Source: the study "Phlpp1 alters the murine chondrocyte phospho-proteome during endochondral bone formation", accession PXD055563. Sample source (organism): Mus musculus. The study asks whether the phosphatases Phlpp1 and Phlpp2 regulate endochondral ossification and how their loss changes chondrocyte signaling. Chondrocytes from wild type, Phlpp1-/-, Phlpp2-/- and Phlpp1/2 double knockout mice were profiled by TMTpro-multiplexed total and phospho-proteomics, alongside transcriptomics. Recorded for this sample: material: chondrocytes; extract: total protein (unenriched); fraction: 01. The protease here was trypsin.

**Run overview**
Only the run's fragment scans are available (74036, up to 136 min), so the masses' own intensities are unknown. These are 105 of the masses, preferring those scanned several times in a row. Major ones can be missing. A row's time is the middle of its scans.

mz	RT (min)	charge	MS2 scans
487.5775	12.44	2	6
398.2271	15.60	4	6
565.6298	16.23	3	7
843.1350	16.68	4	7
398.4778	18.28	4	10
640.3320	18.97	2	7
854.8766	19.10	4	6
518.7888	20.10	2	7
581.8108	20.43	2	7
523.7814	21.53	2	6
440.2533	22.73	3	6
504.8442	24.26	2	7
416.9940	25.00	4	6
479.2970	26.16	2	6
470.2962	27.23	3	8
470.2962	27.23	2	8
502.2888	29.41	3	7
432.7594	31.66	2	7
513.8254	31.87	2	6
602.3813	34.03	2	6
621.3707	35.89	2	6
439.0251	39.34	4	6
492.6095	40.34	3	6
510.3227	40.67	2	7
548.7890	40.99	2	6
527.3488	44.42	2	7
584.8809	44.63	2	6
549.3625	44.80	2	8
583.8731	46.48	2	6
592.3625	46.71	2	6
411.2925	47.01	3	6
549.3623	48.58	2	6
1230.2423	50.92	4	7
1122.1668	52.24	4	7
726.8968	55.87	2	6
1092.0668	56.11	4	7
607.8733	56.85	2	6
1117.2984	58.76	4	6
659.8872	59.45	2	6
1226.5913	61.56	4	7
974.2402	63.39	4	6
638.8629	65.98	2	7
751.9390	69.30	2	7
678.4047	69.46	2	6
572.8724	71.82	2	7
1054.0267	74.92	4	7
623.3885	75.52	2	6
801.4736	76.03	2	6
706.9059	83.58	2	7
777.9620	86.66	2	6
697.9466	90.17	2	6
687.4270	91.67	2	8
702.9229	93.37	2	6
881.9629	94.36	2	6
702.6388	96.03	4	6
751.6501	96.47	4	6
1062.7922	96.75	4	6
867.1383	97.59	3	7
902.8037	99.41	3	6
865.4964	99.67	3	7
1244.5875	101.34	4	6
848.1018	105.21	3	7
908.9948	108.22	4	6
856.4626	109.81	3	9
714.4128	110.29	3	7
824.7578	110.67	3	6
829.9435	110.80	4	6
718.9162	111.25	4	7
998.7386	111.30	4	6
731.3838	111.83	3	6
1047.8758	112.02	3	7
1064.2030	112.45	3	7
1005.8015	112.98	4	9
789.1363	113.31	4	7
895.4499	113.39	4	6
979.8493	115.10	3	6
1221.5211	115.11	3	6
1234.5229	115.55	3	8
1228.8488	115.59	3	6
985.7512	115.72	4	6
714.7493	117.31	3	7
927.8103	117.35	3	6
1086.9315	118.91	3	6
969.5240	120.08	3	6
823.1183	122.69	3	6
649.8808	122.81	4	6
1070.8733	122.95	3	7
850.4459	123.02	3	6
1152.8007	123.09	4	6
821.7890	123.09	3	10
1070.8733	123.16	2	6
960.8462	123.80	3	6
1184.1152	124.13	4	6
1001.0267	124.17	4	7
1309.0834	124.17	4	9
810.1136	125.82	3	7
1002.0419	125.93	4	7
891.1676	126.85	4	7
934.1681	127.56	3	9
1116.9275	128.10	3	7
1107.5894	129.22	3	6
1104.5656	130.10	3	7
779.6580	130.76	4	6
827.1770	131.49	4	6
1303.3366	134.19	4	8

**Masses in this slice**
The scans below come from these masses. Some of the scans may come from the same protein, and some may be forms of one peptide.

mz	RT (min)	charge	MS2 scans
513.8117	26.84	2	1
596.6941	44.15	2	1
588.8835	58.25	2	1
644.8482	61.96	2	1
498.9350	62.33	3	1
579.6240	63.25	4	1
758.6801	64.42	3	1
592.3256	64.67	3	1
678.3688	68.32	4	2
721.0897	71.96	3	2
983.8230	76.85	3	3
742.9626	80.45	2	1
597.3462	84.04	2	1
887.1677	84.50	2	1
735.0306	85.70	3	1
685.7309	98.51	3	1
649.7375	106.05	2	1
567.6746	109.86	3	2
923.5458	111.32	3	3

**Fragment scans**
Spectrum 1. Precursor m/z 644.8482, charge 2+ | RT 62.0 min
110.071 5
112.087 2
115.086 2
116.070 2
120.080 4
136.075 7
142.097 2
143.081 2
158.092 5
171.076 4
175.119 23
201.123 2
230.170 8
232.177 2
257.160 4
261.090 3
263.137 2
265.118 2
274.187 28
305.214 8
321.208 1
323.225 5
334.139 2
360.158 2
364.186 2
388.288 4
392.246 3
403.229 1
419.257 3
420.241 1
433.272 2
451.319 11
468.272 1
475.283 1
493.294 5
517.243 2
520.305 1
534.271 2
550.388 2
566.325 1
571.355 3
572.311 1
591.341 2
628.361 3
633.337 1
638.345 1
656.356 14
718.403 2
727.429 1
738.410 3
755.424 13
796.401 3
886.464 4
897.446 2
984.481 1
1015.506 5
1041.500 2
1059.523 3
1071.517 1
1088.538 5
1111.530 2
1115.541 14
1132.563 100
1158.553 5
Peptide call: [+304.2071]-STYVMEVR (0.99)
Protein: Kinectin (Ktn1, Q61595)
Interpreted peaks:
- 112.087: Imm-R-NH3
- 136.075: Imm-Y
- 158.092: y1-NH3+
- 175.119: y1+
- 257.160: y2-NH3+
- 274.187: y2+
- 305.214: tag ion
- 360.158: VME internal
- 364.186: TYV internal
- 392.246: b1+
- 403.229: y3+
- 475.283: b2-H2O+
- 493.294: b2+
- 517.243: y4-NH3+
- 534.271: y4+
- 628.361: a3+
- 633.337: y5+
- 638.345: b3-H2O+
- 656.356: b3+
- 727.429: a4+
- 755.424: b4+
- 796.401: y6+
- 886.464: b5+
- 897.446: y7+
- 1015.506: b6+

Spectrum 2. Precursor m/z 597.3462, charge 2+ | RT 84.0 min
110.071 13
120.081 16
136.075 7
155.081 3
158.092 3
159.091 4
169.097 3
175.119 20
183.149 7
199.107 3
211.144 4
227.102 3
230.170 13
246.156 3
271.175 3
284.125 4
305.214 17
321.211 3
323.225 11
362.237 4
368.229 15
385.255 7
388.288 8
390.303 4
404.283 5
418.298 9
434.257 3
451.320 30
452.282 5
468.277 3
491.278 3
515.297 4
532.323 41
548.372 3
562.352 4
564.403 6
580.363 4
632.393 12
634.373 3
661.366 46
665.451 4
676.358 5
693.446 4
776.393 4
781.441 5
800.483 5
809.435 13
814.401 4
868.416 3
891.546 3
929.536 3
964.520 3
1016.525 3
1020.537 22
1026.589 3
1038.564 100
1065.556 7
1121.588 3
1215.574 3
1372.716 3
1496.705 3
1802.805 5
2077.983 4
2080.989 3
Peptide call: [+304.2071]-IDEFPIR (0.99)
Protein: Lysine-specific demethylase PHF2 (Phf2, Q9WTU0)
Interpreted peaks:
- 120.081: Imm-F
- 158.092: y1-NH3+
- 175.119: y1+
- 271.175: y2-NH3+
- 305.214: tag ion
- 368.229: y3-NH3+
- 385.255: y3+
- 390.303: a1+
- 418.298: b1+
- 515.297: y4-NH3+
- 532.323: y4+
- 634.373: a3+
- 661.366: y5+
- 776.393: y6+
- 781.441: a4+
- 809.435: b4+

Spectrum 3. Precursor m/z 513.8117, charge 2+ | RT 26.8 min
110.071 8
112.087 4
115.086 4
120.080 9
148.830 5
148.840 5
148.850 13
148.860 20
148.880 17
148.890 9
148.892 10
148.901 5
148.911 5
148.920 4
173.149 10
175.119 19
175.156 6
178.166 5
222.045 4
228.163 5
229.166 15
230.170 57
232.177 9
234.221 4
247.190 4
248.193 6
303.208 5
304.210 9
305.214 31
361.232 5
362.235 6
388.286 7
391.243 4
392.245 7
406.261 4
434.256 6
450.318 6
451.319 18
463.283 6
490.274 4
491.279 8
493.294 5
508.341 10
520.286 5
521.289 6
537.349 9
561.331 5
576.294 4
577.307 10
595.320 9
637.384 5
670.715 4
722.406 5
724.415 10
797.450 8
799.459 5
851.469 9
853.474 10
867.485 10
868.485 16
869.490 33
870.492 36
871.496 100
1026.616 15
Peptide call: none found

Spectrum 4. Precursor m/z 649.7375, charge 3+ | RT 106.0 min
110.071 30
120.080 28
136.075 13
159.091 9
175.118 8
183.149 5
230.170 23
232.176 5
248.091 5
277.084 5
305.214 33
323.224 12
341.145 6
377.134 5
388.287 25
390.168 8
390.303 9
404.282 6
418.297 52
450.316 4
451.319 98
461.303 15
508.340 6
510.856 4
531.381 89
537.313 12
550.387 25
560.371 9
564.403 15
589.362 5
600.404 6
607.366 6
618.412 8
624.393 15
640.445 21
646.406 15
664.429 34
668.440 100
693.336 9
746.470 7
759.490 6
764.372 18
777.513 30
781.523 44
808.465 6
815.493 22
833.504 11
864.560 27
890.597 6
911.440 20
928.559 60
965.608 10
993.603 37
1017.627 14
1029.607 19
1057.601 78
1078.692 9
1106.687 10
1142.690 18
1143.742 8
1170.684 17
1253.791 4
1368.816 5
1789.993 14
Peptide call: [+304.2071]-LLHLM[+15.9949]EILNVK[+304.2071] (0.99)
Protein: Protein IMPACT (Impact, O55091)
Interpreted peaks:
- 110.071: Imm-H
- 277.084: M[+15.9949]E internal
- 305.214: tag ion
- 390.168: LM[+15.9949]E internal
- 390.303: a1+
- 418.297: b1+
- 451.319: y1+
- 531.381: b2+
- 550.387: y2+
- 640.445: a3+
- 664.429: y3+
- 668.440: b3+
- 777.513: y4+
- 781.523: b4+
- 864.560: b5-CH4SO+
- 890.597: y5+
- 928.559: b5+
- 993.603: b6-CH4SO+
- 1029.607: a6+
- 1057.601: b6+
- 1106.687: b7-CH4SO+
- 1142.690: a7+
- 1170.684: b7+

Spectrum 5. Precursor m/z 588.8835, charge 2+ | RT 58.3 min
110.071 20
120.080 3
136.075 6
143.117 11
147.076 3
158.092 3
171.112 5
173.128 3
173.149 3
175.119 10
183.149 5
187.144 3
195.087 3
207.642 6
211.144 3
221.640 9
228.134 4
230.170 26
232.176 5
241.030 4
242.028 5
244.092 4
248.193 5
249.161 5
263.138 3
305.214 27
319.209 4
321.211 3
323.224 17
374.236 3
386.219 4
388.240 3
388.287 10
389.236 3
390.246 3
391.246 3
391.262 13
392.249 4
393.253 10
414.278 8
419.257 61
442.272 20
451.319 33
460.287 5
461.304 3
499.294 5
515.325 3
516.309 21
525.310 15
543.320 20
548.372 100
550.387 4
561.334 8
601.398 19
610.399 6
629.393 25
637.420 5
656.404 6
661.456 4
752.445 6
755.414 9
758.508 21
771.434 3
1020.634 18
Peptide call: unidentified

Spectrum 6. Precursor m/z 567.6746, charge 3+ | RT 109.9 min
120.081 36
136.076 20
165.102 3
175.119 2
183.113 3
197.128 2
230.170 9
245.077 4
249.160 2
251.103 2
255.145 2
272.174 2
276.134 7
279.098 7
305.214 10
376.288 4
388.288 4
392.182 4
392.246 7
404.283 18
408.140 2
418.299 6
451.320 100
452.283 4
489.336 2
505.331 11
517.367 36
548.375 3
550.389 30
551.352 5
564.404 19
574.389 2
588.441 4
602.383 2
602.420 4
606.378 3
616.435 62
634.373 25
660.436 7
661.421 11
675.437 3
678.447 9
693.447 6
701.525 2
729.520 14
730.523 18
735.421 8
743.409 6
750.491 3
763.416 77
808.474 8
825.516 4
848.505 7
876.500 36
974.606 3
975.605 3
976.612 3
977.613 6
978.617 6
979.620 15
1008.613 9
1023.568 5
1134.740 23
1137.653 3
Peptide call: [+304.2071]-SLEELFQVK[+304.2071] (0.99)
Protein: Cingulin-like protein 1 (Cgnl1, Q6AW69)
Interpreted peaks:
- 120.081: Imm-F
- 276.134: FQ internal
- 305.214: tag ion
- 392.246: b1+
- 451.320: y1+
- 505.331: b2+
- 550.389: y2+
- 606.378: a3+
- 634.373: b3+
- 660.436: y3-H2O+
- 661.421: y3-NH3+
- 678.447: y3+
- 735.421: a4+
- 763.416: b4+
- 825.516: y4+
- 848.505: a5+
- 876.500: b5+
- 1023.568: b6+

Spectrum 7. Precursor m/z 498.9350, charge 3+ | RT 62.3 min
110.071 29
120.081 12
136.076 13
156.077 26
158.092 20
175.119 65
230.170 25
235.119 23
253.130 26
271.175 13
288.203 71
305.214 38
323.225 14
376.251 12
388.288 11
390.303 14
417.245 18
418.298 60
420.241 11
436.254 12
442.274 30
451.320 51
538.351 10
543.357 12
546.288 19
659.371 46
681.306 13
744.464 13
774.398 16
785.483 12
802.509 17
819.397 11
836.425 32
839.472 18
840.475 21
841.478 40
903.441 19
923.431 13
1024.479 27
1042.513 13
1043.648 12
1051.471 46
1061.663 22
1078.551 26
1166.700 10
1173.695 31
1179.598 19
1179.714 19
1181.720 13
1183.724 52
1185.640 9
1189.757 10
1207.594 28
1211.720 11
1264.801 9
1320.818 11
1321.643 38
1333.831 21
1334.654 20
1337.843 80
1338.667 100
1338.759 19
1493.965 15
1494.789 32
Peptide call: [+304.2071]-MREDLEELR (0.99)
Protein: Cingulin-like protein 1 (Cgnl1, Q6AW69)
Interpreted peaks:
- 158.092: y1-NH3+
- 175.119: y1+
- 271.175: y2-NH3+
- 288.203: y2+
- 305.214: tag ion
- 417.245: y3+
- 436.254: b1+
- 546.288: y4+
- 659.371: y5+
- 774.398: y6+
- 819.397: b4-NH3+
- 836.425: b4+
- 903.441: y7+
- 1042.513: y8-NH3+
- 1078.551: b6+
- 1179.598: a7+
- 1207.594: b7+
- 1494.789: parent+

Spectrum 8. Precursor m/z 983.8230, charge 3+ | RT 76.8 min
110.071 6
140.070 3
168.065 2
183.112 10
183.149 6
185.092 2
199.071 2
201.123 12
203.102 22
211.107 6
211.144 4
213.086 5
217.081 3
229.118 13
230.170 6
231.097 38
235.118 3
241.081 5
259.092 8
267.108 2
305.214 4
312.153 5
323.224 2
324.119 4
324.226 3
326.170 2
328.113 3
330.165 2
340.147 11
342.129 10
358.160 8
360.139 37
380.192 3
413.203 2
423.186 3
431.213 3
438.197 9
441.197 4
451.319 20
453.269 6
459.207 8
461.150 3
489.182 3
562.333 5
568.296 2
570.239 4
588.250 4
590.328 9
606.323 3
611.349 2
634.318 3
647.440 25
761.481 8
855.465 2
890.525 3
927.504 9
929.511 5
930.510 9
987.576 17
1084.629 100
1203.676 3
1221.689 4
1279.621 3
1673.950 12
Peptide call: TEEVEVESEEDPILEHPPENPVK[+304.2071] (0.99)
Protein: Protein IMPACT (Impact, O55091)
Interpreted peaks:
- 110.071: Imm-H
- 183.149: PI-CO internal
- 199.071: ES-H2O internal
- 201.123: EV-CO internal
- 203.102: a2+
- 211.107: EV-H2O internal
- 211.144: PI internal
- 213.086: b2-H2O+
- 217.081: ES internal
- 229.118: EV internal
- 231.097: b2+
- 235.118: HP internal
- 241.081: EE-H2O internal
- 259.092: EE internal
- 267.108: EH internal
- 305.214: tag ion
- 324.226: y3++
- 326.170: DPI internal
- 340.147: EEV-H2O internal
- 342.129: b3-H2O+
- 358.160: EEV internal
- 360.139: b3+
- 380.192: LEH internal
- 431.213: a4+
- 438.197: PPEN internal
- 441.197: b4-H2O+
- 451.319: y1+
- 453.269: PILE internal
- 459.207: b4+
- 461.150: SEED internal
- 570.239: b5-H2O+
- 588.250: b5+
- 590.328: PILEH internal
- 611.349: y8++
- 634.318: PPENPV internal
- 647.440: y3+
- 761.481: y4+
- 890.525: y5+
- 987.576: y6+
- 1084.629: y7+
- 1203.676: y8-H2O+
- 1221.689: y8+
- 1673.950: y12+

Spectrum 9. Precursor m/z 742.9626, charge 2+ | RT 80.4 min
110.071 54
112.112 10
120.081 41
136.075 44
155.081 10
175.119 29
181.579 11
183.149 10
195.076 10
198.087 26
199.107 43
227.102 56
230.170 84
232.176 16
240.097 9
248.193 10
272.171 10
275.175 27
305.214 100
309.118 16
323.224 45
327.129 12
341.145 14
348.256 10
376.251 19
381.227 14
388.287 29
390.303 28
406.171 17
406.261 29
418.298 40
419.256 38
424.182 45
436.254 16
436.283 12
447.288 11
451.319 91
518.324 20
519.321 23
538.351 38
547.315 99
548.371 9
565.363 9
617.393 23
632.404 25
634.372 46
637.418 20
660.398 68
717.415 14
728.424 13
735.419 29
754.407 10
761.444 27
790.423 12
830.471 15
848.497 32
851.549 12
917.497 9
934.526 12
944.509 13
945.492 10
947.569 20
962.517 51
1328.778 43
Peptide call: [+304.2071]-LTDTLVSK[+304.2071] (0.99)
Protein: Kinectin (Ktn1, Q61595)
Interpreted peaks:
- 305.214: tag ion
- 390.303: a1+
- 418.298: b1+
- 451.319: y1+
- 538.351: y2+
- 634.372: b3+
- 637.418: y3+
- 717.415: b4-H2O+
- 735.419: b4+
- 848.497: b5+
- 851.549: y5+
- 947.569: b6+

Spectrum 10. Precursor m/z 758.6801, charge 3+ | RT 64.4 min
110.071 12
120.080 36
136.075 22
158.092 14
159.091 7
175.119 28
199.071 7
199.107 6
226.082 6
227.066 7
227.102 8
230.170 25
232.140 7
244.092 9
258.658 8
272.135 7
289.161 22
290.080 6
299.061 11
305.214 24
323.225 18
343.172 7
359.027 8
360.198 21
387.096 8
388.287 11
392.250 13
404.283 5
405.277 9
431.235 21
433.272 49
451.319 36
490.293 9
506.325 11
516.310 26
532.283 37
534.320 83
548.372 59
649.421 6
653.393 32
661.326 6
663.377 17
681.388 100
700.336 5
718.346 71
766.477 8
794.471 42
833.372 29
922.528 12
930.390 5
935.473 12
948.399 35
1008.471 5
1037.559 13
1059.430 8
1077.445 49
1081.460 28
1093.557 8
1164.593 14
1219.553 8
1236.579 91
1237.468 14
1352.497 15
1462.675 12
Peptide call: [+304.2071]-QTFLQDC[+57.0215]EDDGETAAGGR (0.99)
Protein: Protein IMPACT (Impact, O55091)
Interpreted peaks:
- 120.080: Imm-F
- 158.092: y1-NH3+
- 175.119: y1+
- 232.140: y2+
- 244.092: QD internal
- 272.135: y3-NH3+
- 289.161: y3+
- 290.080: C[+57.0215]E internal
- 305.214: tag ion
- 343.172: y4-NH3+
- 360.198: y4+
- 405.277: a1+
- 431.235: y5+
- 433.272: b1+
- 506.325: a2+
- 516.310: b2-H2O+
- 532.283: y6+
- 534.320: b2+
- 653.393: a3+
- 661.326: y7+
- 663.377: b3-H2O+
- 681.388: b3+
- 700.336: y8-H2O+
- 718.346: y8+
- 766.477: a4+
- 794.471: b4+
- 833.372: y9+
- 922.528: b5+
- 930.390: y10-H2O+
- 948.399: y10+
- 1037.559: b6+
- 1059.430: y11-H2O+
- 1077.445: y11+
- 1237.468: y12+
- 1352.497: y13+

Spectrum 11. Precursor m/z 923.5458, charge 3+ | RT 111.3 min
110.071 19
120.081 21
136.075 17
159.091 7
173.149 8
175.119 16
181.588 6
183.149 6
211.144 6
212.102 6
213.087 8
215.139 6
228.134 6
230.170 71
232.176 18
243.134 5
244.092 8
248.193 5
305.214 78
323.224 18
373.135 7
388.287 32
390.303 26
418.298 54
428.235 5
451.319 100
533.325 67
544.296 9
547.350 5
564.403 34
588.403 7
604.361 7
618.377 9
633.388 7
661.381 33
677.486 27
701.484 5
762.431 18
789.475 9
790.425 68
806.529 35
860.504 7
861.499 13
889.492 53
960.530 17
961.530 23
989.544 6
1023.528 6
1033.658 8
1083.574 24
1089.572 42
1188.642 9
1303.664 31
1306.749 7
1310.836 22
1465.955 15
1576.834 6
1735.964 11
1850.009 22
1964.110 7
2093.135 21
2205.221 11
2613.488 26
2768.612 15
Peptide call: [+304.2071]-LDQEVAEVDK[+304.2071]NIELLK[+304.2071] (0.99)
Protein: Tumor susceptibility gene 101 protein (Tsg101, Q61187)
Interpreted peaks:
- 215.139: IE-CO internal
- 228.134: NI internal
- 243.134: IE internal
- 244.092: DQ internal
- 305.214: tag ion
- 373.135: DQE internal
- 390.303: a1+
- 418.298: b1+
- 451.319: y1+
- 533.325: b2+
- 547.350: K[+304.2071]N internal
- 564.403: y2+
- 633.388: a3+
- 661.381: b3+
- 677.486: y3+
- 762.431: a4+
- 789.475: K[+304.2071]NIE internal
- 790.425: b4+
- 806.529: y4+
- 861.499: a5+
- 889.492: b5+
- 960.530: b6+
- 1033.658: y6+
- 1089.572: b7+
- 1188.642: b8+
- 1303.664: b9+
- 1465.955: y7+
- 1735.964: b10+
- 1850.009: b11+
- 2205.221: b14+
- 2768.612: parent+

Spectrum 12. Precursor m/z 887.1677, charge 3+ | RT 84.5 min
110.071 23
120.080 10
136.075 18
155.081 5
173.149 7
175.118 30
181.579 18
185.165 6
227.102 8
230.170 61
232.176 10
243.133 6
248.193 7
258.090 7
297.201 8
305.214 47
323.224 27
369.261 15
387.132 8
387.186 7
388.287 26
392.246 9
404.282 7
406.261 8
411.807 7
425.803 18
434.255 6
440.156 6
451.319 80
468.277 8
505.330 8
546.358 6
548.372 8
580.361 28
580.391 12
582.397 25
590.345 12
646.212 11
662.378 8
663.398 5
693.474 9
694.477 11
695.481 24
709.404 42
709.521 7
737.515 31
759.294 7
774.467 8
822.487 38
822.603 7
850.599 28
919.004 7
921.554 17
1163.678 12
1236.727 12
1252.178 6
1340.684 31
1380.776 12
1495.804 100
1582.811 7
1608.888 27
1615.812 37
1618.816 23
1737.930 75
Peptide call: [+304.2071]-K[+304.2071]LPC[+57.0215]ESGDLEVIEEK[+304.2071] isolated at M+1 (0.99)
Protein: Ribosome quality control complex subunit NEMF (Nemf, Q8CCP0)
Interpreted peaks:
- 243.133: LE internal
- 258.090: PC[+57.0215] internal
- 305.214: tag ion
- 369.261: b1++
- 387.132: PC[+57.0215]E internal
- 425.803: b2++
- 451.319: y1+
- 580.361: y2+
- 646.212: PC[+57.0215]ESGD internal
- 662.378: b6++
- 709.404: y3+
- 709.521: a1+
- 737.515: b1+
- 822.487: y4+
- 822.603: a2+
- 850.599: b2+
- 919.004: b11++
- 921.554: y5+
- 1163.678: y7+
- 1236.727: b5+
- 1380.776: b7+
- 1495.804: b8+
- 1608.888: b9+
- 1737.930: b10+

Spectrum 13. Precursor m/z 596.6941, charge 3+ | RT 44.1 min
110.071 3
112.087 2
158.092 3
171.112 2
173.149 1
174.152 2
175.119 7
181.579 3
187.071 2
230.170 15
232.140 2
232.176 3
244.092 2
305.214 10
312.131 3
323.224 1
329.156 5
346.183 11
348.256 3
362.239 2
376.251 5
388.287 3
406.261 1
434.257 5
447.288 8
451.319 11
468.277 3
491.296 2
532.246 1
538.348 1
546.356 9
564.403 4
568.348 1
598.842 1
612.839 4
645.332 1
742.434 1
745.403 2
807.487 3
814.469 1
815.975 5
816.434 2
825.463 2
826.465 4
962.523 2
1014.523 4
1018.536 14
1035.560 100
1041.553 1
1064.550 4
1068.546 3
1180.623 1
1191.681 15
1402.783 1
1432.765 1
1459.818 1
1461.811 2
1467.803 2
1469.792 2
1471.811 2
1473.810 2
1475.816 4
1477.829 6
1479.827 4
Peptide call: [+304.2071]-EK[+304.2071]DNEIK[+304.2071] (0.90)
Protein: Kinectin (Ktn1, Q61595)
Interpreted peaks:
- 305.214: tag ion
- 406.261: a1+
- 434.257: b1+
- 451.319: y1+
- 491.296: b3++
- 564.403: y2+
- 612.839: b5++
- 807.487: y4+
Likely also present: [+304.2071]-AAVLGENGR (2+), giving y1+ 175.119, y2+ 232.140, y3+ 346.183, b2+ 447.288, y5+ 532.246, b3+ 546.356, y6+ 645.332

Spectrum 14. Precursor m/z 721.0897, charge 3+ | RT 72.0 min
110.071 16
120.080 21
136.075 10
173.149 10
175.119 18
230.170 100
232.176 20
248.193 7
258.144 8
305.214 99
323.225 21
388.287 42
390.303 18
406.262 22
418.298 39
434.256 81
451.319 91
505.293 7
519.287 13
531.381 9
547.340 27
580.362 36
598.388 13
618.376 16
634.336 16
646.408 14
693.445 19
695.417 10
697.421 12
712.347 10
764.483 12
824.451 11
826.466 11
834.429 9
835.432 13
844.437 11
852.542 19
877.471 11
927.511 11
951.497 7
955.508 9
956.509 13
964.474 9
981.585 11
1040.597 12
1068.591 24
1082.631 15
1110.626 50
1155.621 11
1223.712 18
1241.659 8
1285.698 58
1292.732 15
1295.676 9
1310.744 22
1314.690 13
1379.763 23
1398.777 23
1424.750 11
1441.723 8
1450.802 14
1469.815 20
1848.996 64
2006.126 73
Peptide call: [+304.2071]-K[+304.2071]DEELSSALEK[+304.2071] (0.99)
Protein: Tumor susceptibility gene 101 protein (Tsg101, Q61187)
Interpreted peaks:
- 305.214: tag ion
- 451.319: y1+
- 580.362: y2+
- 693.445: y3+
- 764.483: y4+
- 852.542: b2+
- 981.585: b3+
- 1082.631: a4+
- 1110.626: b4+
- 1223.712: b5+
- 1292.732: b6-H2O+
- 1310.744: b6+
- 1379.763: b7-H2O+
- 1424.750: y10+
- 1450.802: b8-H2O+

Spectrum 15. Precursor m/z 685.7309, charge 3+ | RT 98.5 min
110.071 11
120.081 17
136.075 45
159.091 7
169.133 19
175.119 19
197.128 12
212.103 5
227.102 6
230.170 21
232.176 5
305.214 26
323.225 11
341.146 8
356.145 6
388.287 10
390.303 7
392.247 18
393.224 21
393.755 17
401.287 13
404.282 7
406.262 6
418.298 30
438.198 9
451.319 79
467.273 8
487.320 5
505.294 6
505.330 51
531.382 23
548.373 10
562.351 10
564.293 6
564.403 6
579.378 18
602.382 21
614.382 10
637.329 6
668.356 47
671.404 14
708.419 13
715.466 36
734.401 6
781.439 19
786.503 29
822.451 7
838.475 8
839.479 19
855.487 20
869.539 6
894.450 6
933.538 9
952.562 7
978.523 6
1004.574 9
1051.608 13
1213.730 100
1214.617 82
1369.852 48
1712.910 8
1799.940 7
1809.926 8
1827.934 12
Peptide call: [+304.2071]-SIPLAM[+15.9949]APVFEQK[+304.2071] (0.99)
Protein: Coatomer subunit gamma-2 (Copg2, Q9QXK3)
Interpreted peaks:
- 120.081: Imm-F
- 305.214: tag ion
- 392.247: b1+
- 451.319: y1+
- 487.320: b2-H2O+
- 505.330: b2+
- 562.351: y2-NH3+
- 579.378: y2+
- 602.382: b3+
- 708.419: y3+
- 715.466: b4+
- 786.503: b5+
- 855.487: y4+
- 869.539: b6-CH4SO+
- 933.538: b6+
- 1004.574: b7+
- 1051.608: y6+

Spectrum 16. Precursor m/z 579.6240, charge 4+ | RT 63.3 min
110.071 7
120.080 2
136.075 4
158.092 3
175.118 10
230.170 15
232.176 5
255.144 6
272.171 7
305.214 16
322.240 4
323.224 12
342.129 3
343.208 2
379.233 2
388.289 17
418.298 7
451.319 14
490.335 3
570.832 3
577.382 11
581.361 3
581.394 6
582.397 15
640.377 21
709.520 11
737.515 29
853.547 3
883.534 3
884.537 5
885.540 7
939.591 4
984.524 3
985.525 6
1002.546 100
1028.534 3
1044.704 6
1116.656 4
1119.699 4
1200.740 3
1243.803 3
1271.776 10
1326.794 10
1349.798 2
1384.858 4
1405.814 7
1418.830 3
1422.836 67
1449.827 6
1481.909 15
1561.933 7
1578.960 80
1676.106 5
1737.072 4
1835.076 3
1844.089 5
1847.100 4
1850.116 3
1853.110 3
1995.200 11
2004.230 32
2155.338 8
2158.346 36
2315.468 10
Peptide call: [+304.2071]-K[+304.2071]PPLAQK[+304.2071]PSIAPR (0.99)
Protein: Huntingtin-interacting protein 1-related protein (Hip1r, Q9JKY5)
Interpreted peaks:
- 158.092: y1-NH3+
- 175.118: y1+
- 255.144: y2-NH3+
- 272.171: y2+
- 305.214: tag ion
- 343.208: y3+
- 379.233: PPLA internal
- 640.377: y6+
- 709.520: a1+
- 737.515: b1+
- 939.591: PPLAQK[+304.2071] internal
- 1044.704: b4+
- 1200.740: y8+
- 1243.803: b6+
- 1271.776: y9+
- 1384.858: y10+
- 1481.909: y11+
- 1561.933: y12-NH3+
- 1578.960: y12+
- 1676.106: b7+
- 2315.468: parent+

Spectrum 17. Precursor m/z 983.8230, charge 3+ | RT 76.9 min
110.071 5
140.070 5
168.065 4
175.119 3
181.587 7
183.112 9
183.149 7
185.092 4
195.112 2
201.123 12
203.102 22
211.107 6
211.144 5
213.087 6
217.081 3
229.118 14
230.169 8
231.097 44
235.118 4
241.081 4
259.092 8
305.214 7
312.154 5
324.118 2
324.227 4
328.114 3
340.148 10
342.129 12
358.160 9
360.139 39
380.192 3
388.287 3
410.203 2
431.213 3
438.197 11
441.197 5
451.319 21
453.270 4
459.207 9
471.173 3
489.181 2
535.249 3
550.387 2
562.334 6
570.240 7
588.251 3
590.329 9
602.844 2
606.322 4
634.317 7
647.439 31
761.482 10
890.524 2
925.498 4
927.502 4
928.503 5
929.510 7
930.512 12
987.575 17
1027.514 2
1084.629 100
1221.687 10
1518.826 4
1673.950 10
Same precursor as scan 8 and at about the same time. The peaks in common include scan 8's y3+, y3++, y4+, y5+, y6+, y7+, y8+ and y12+.
Peptide call: TEEVEVESEEDPILEHPPENPVK[+304.2071] (0.99)
Protein: Protein IMPACT (Impact, O55091)
Interpreted peaks:
- 110.071: Imm-H
- 183.149: PI-CO internal
- 195.112: PP internal
- 201.123: EV-CO internal
- 203.102: a2+
- 211.107: EV-H2O internal
- 211.144: PI internal
- 213.087: b2-H2O+
- 217.081: ES internal
- 229.118: EV internal
- 231.097: b2+
- 235.118: HP internal
- 241.081: EE-H2O internal
- 259.092: EE internal
- 305.214: tag ion
- 324.227: y3++
- 340.148: EEV-H2O internal
- 342.129: b3-H2O+
- 358.160: EEV internal
- 360.139: b3+
- 380.192: LEH internal
- 431.213: a4+
- 438.197: PPEN internal
- 441.197: b4-H2O+
- 451.319: y1+
- 453.270: PILE internal
- 459.207: b4+
- 471.173: EEDP internal
- 535.249: PPENP internal
- 550.387: y2+
- 570.240: b5-H2O+
- 588.251: b5+
- 590.329: PILEH internal
- 634.317: PPENPV internal
- 647.439: y3+
- 761.482: y4+
- 890.524: y5+
- 987.575: y6+
- 1084.629: y7+
- 1221.687: y8+
- 1673.950: y12+

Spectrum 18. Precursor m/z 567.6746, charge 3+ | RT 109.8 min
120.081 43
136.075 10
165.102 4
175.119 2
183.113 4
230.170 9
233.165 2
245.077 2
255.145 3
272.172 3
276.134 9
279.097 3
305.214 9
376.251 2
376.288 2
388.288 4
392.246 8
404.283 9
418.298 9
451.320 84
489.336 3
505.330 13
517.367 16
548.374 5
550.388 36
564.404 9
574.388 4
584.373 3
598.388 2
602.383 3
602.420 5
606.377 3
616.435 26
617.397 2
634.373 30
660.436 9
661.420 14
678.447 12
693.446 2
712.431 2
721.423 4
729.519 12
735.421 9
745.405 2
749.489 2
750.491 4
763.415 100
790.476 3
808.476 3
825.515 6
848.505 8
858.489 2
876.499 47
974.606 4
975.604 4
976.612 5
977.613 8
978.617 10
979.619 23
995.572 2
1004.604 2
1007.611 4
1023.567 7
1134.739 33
The same precursor as scan 6 and at about the same time. Shared peaks include scan 6's b3+, b4+, b5+, b6+, y1+, y2+, y3+ and y4+.
Peptide call: [+304.2071]-SLEELFQVK[+304.2071] (0.99)
Protein: Cingulin-like protein 1 (Cgnl1, Q6AW69)
Interpreted peaks:
- 120.081: Imm-F
- 276.134: FQ internal
- 305.214: tag ion
- 392.246: b1+
- 451.320: y1+
- 505.330: b2+
- 550.388: y2+
- 606.377: a3+
- 634.373: b3+
- 660.436: y3-H2O+
- 661.420: y3-NH3+
- 678.447: y3+
- 735.421: a4+
- 745.405: b4-H2O+
- 763.415: b4+
- 825.515: y4+
- 848.505: a5+
- 858.489: b5-H2O+
- 876.499: b5+
- 995.572: a6+
- 1023.567: b6+

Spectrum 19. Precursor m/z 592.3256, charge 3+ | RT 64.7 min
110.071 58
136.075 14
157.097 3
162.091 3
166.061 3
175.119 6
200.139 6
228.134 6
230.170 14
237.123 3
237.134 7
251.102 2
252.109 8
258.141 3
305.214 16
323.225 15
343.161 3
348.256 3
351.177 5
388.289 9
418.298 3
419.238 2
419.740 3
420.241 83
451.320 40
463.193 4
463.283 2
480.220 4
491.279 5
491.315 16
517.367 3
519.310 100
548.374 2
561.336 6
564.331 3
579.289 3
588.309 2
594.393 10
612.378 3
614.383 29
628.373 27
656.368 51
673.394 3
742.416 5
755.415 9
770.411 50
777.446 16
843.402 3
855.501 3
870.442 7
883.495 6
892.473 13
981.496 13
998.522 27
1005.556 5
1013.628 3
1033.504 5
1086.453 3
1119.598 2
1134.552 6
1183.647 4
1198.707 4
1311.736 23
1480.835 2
Peptide call: [+304.2071]-DVHNLDYYK[+304.2071] (0.99)
Protein: Fibroblast growth factor receptor 3 (Fgfr3, Q61851)
Interpreted peaks:
- 110.071: Imm-H
- 136.075: Imm-Y
- 200.139: NL-CO internal
- 228.134: NL internal
- 237.134: VH internal
- 252.109: HN internal
- 305.214: tag ion
- 343.161: NLD internal
- 351.177: VHN internal
- 420.241: b1+
- 451.320: y1+
- 480.220: HNLD internal
- 491.315: a2+
- 519.310: b2+
- 614.383: y2+
- 628.373: a3+
- 656.368: b3+
- 742.416: a4+
- 770.411: b4+
- 777.446: y3+
- 855.501: a5+
- 883.495: b5+
- 892.473: y4+
- 981.496: b6-NH3+
- 998.522: b6+
- 1005.556: y5+
- 1119.598: y6+

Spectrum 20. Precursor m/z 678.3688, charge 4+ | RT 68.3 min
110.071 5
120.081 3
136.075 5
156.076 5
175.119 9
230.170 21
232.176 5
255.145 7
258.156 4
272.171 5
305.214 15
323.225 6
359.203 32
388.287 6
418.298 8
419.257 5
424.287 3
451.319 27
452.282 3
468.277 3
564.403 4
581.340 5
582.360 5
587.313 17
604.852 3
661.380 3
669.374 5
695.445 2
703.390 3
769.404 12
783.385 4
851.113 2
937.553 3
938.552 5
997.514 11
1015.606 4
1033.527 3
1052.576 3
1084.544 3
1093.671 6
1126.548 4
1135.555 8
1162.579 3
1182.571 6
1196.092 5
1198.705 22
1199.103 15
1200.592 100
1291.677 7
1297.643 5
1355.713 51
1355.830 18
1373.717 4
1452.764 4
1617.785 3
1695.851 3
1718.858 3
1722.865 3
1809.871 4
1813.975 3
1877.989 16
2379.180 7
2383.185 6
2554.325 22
Peptide call: [+304.2071]-YK[+304.2071]DQDDEDRELIMK[+304.2071] (0.99)
Protein: Ribosome quality control complex subunit NEMF (Nemf, Q8CCP0)
Interpreted peaks:
- 136.075: Imm-Y
- 305.214: tag ion
- 451.319: y1+
- 468.277: b1+
- 582.360: y2+
- 604.852: y7++
- 669.374: y8++
- 695.445: y3+
- 1015.606: b3+
- 1093.671: y6+
- 1355.713: b6-H2O+
- 1373.717: b6+
- 1452.764: y9+
- 1617.785: b8+
- 1695.851: y11+
Likely also present: [+304.2071]-FTTDLDSPR (2+), giving y1+ 175.119, y2+ 272.171, y3+ 359.203, y5+ 587.313, b4+ 769.404, b6+ 997.514, b7+ 1084.544

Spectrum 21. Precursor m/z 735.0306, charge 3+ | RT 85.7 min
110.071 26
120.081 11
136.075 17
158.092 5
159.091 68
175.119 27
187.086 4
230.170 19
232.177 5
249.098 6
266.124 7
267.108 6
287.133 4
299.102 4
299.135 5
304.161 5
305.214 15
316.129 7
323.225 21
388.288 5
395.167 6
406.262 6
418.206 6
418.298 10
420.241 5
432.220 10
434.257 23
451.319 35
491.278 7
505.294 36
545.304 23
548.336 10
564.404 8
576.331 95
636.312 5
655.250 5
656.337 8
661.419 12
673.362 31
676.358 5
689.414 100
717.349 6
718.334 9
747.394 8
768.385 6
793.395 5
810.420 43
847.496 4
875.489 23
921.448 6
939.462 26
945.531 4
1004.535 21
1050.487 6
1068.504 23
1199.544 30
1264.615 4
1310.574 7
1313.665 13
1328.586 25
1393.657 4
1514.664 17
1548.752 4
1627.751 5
Peptide call: [+304.2071]-EAALWEMEEHQLQER (0.99)
Protein: Serine/threonine-protein kinase 10 (Stk10, O55098)
Interpreted peaks:
- 110.071: Imm-H
- 158.092: y1-NH3+
- 159.091: Imm-W
- 175.119: y1+
- 249.098: EH-H2O internal
- 266.124: HQ internal
- 267.108: EH internal
- 287.133: y2-NH3+
- 304.161: y2+
- 305.214: tag ion
- 316.129: WE internal
- 395.167: EHQ internal
- 406.262: a1+
- 432.220: y3+
- 434.257: b1+
- 505.294: b2+
- 545.304: y4+
- 548.336: a3+
- 576.331: b3+
- 656.337: y5-NH3+
- 661.419: a4+
- 673.362: y5+
- 689.414: b4+
- 793.395: y6-NH3+
- 810.420: y6+
- 847.496: a5+
- 875.489: b5+
- 921.448: y7-H2O+
- 939.462: y7+
- 1004.535: b6+
- 1050.487: y8-H2O+
- 1068.504: y8+
- 1199.544: y9+
- 1264.615: b8+
- 1310.574: y10-H2O+
- 1328.586: y10+
- 1393.657: b9+
- 1514.664: y11+
- 1627.751: y12+

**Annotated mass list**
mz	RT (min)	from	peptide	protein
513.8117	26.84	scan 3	unknown	-
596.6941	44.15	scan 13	[+304.2071]-EK[+304.2071]DNEIK[+304.2071]	Ktn1
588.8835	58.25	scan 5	unknown	-
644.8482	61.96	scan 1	[+304.2071]-STYVMEVR	Ktn1
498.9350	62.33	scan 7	[+304.2071]-MREDLEELR	Cgnl1
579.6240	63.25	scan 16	[+304.2071]-K[+304.2071]PPLAQK[+304.2071]PSIAPR	Hip1r
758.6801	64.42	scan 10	[+304.2071]-QTFLQDC[+57.0215]EDDGETAAGGR	Impact
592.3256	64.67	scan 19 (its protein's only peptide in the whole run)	[+304.2071]-DVHNLDYYK[+304.2071]	Fgfr3 (rests on one peptide)
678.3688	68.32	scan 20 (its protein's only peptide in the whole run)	[+304.2071]-YK[+304.2071]DQDDEDRELIMK[+304.2071]	Nemf (rests on one peptide)
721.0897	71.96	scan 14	[+304.2071]-K[+304.2071]DEELSSALEK[+304.2071]	Tsg101
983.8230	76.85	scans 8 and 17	TEEVEVESEEDPILEHPPENPVK[+304.2071]	Impact
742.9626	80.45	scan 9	[+304.2071]-LTDTLVSK[+304.2071]	Ktn1
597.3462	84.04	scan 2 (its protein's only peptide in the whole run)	[+304.2071]-IDEFPIR	Phf2 (rests on one peptide)
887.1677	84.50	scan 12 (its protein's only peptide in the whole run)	[+304.2071]-K[+304.2071]LPC[+57.0215]ESGDLEVIEEK[+304.2071] isolated at M+1	Nemf (rests on one peptide)
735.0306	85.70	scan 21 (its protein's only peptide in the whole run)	[+304.2071]-EAALWEMEEHQLQER	Stk10 (rests on one peptide)
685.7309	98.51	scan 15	[+304.2071]-SIPLAM[+15.9949]APVFEQK[+304.2071]	Copg2
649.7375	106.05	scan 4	[+304.2071]-LLHLM[+15.9949]EILNVK[+304.2071]	Impact
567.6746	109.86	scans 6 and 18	[+304.2071]-SLEELFQVK[+304.2071]	Cgnl1
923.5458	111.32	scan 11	[+304.2071]-LDQEVAEVDK[+304.2071]NIELLK[+304.2071]	Tsg101

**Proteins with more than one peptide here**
- Scans 1, 9 and 13: 3 peptides of Kinectin (Ktn1, Q61595). These scans cover residues 539-546, 917-923 and 1197-1204 of its 1327 residues.
- Scans 4, 8, 10 and 17: 3 peptides of Protein IMPACT (Impact, O55091). These scans cover residues 130-152 and 229-257 of its 318 residues.
- Scans 6, 7 and 18: 2 peptides of Cingulin-like protein 1 (Cgnl1, Q6AW69). These scans cover residues 643-651 and 678-686 of its 1297 residues.
- Scans 11 and 14: 2 peptides of Tumor susceptibility gene 101 protein (Tsg101, Q61187). These scans cover residues 278-293 and 295-305 of its 391 residues.
- Scans 12 and 20: 2 peptides of Ribosome quality control complex subunit NEMF (Nemf, Q8CCP0). These scans cover residues 817-831 and 872-885 of its 1064 residues.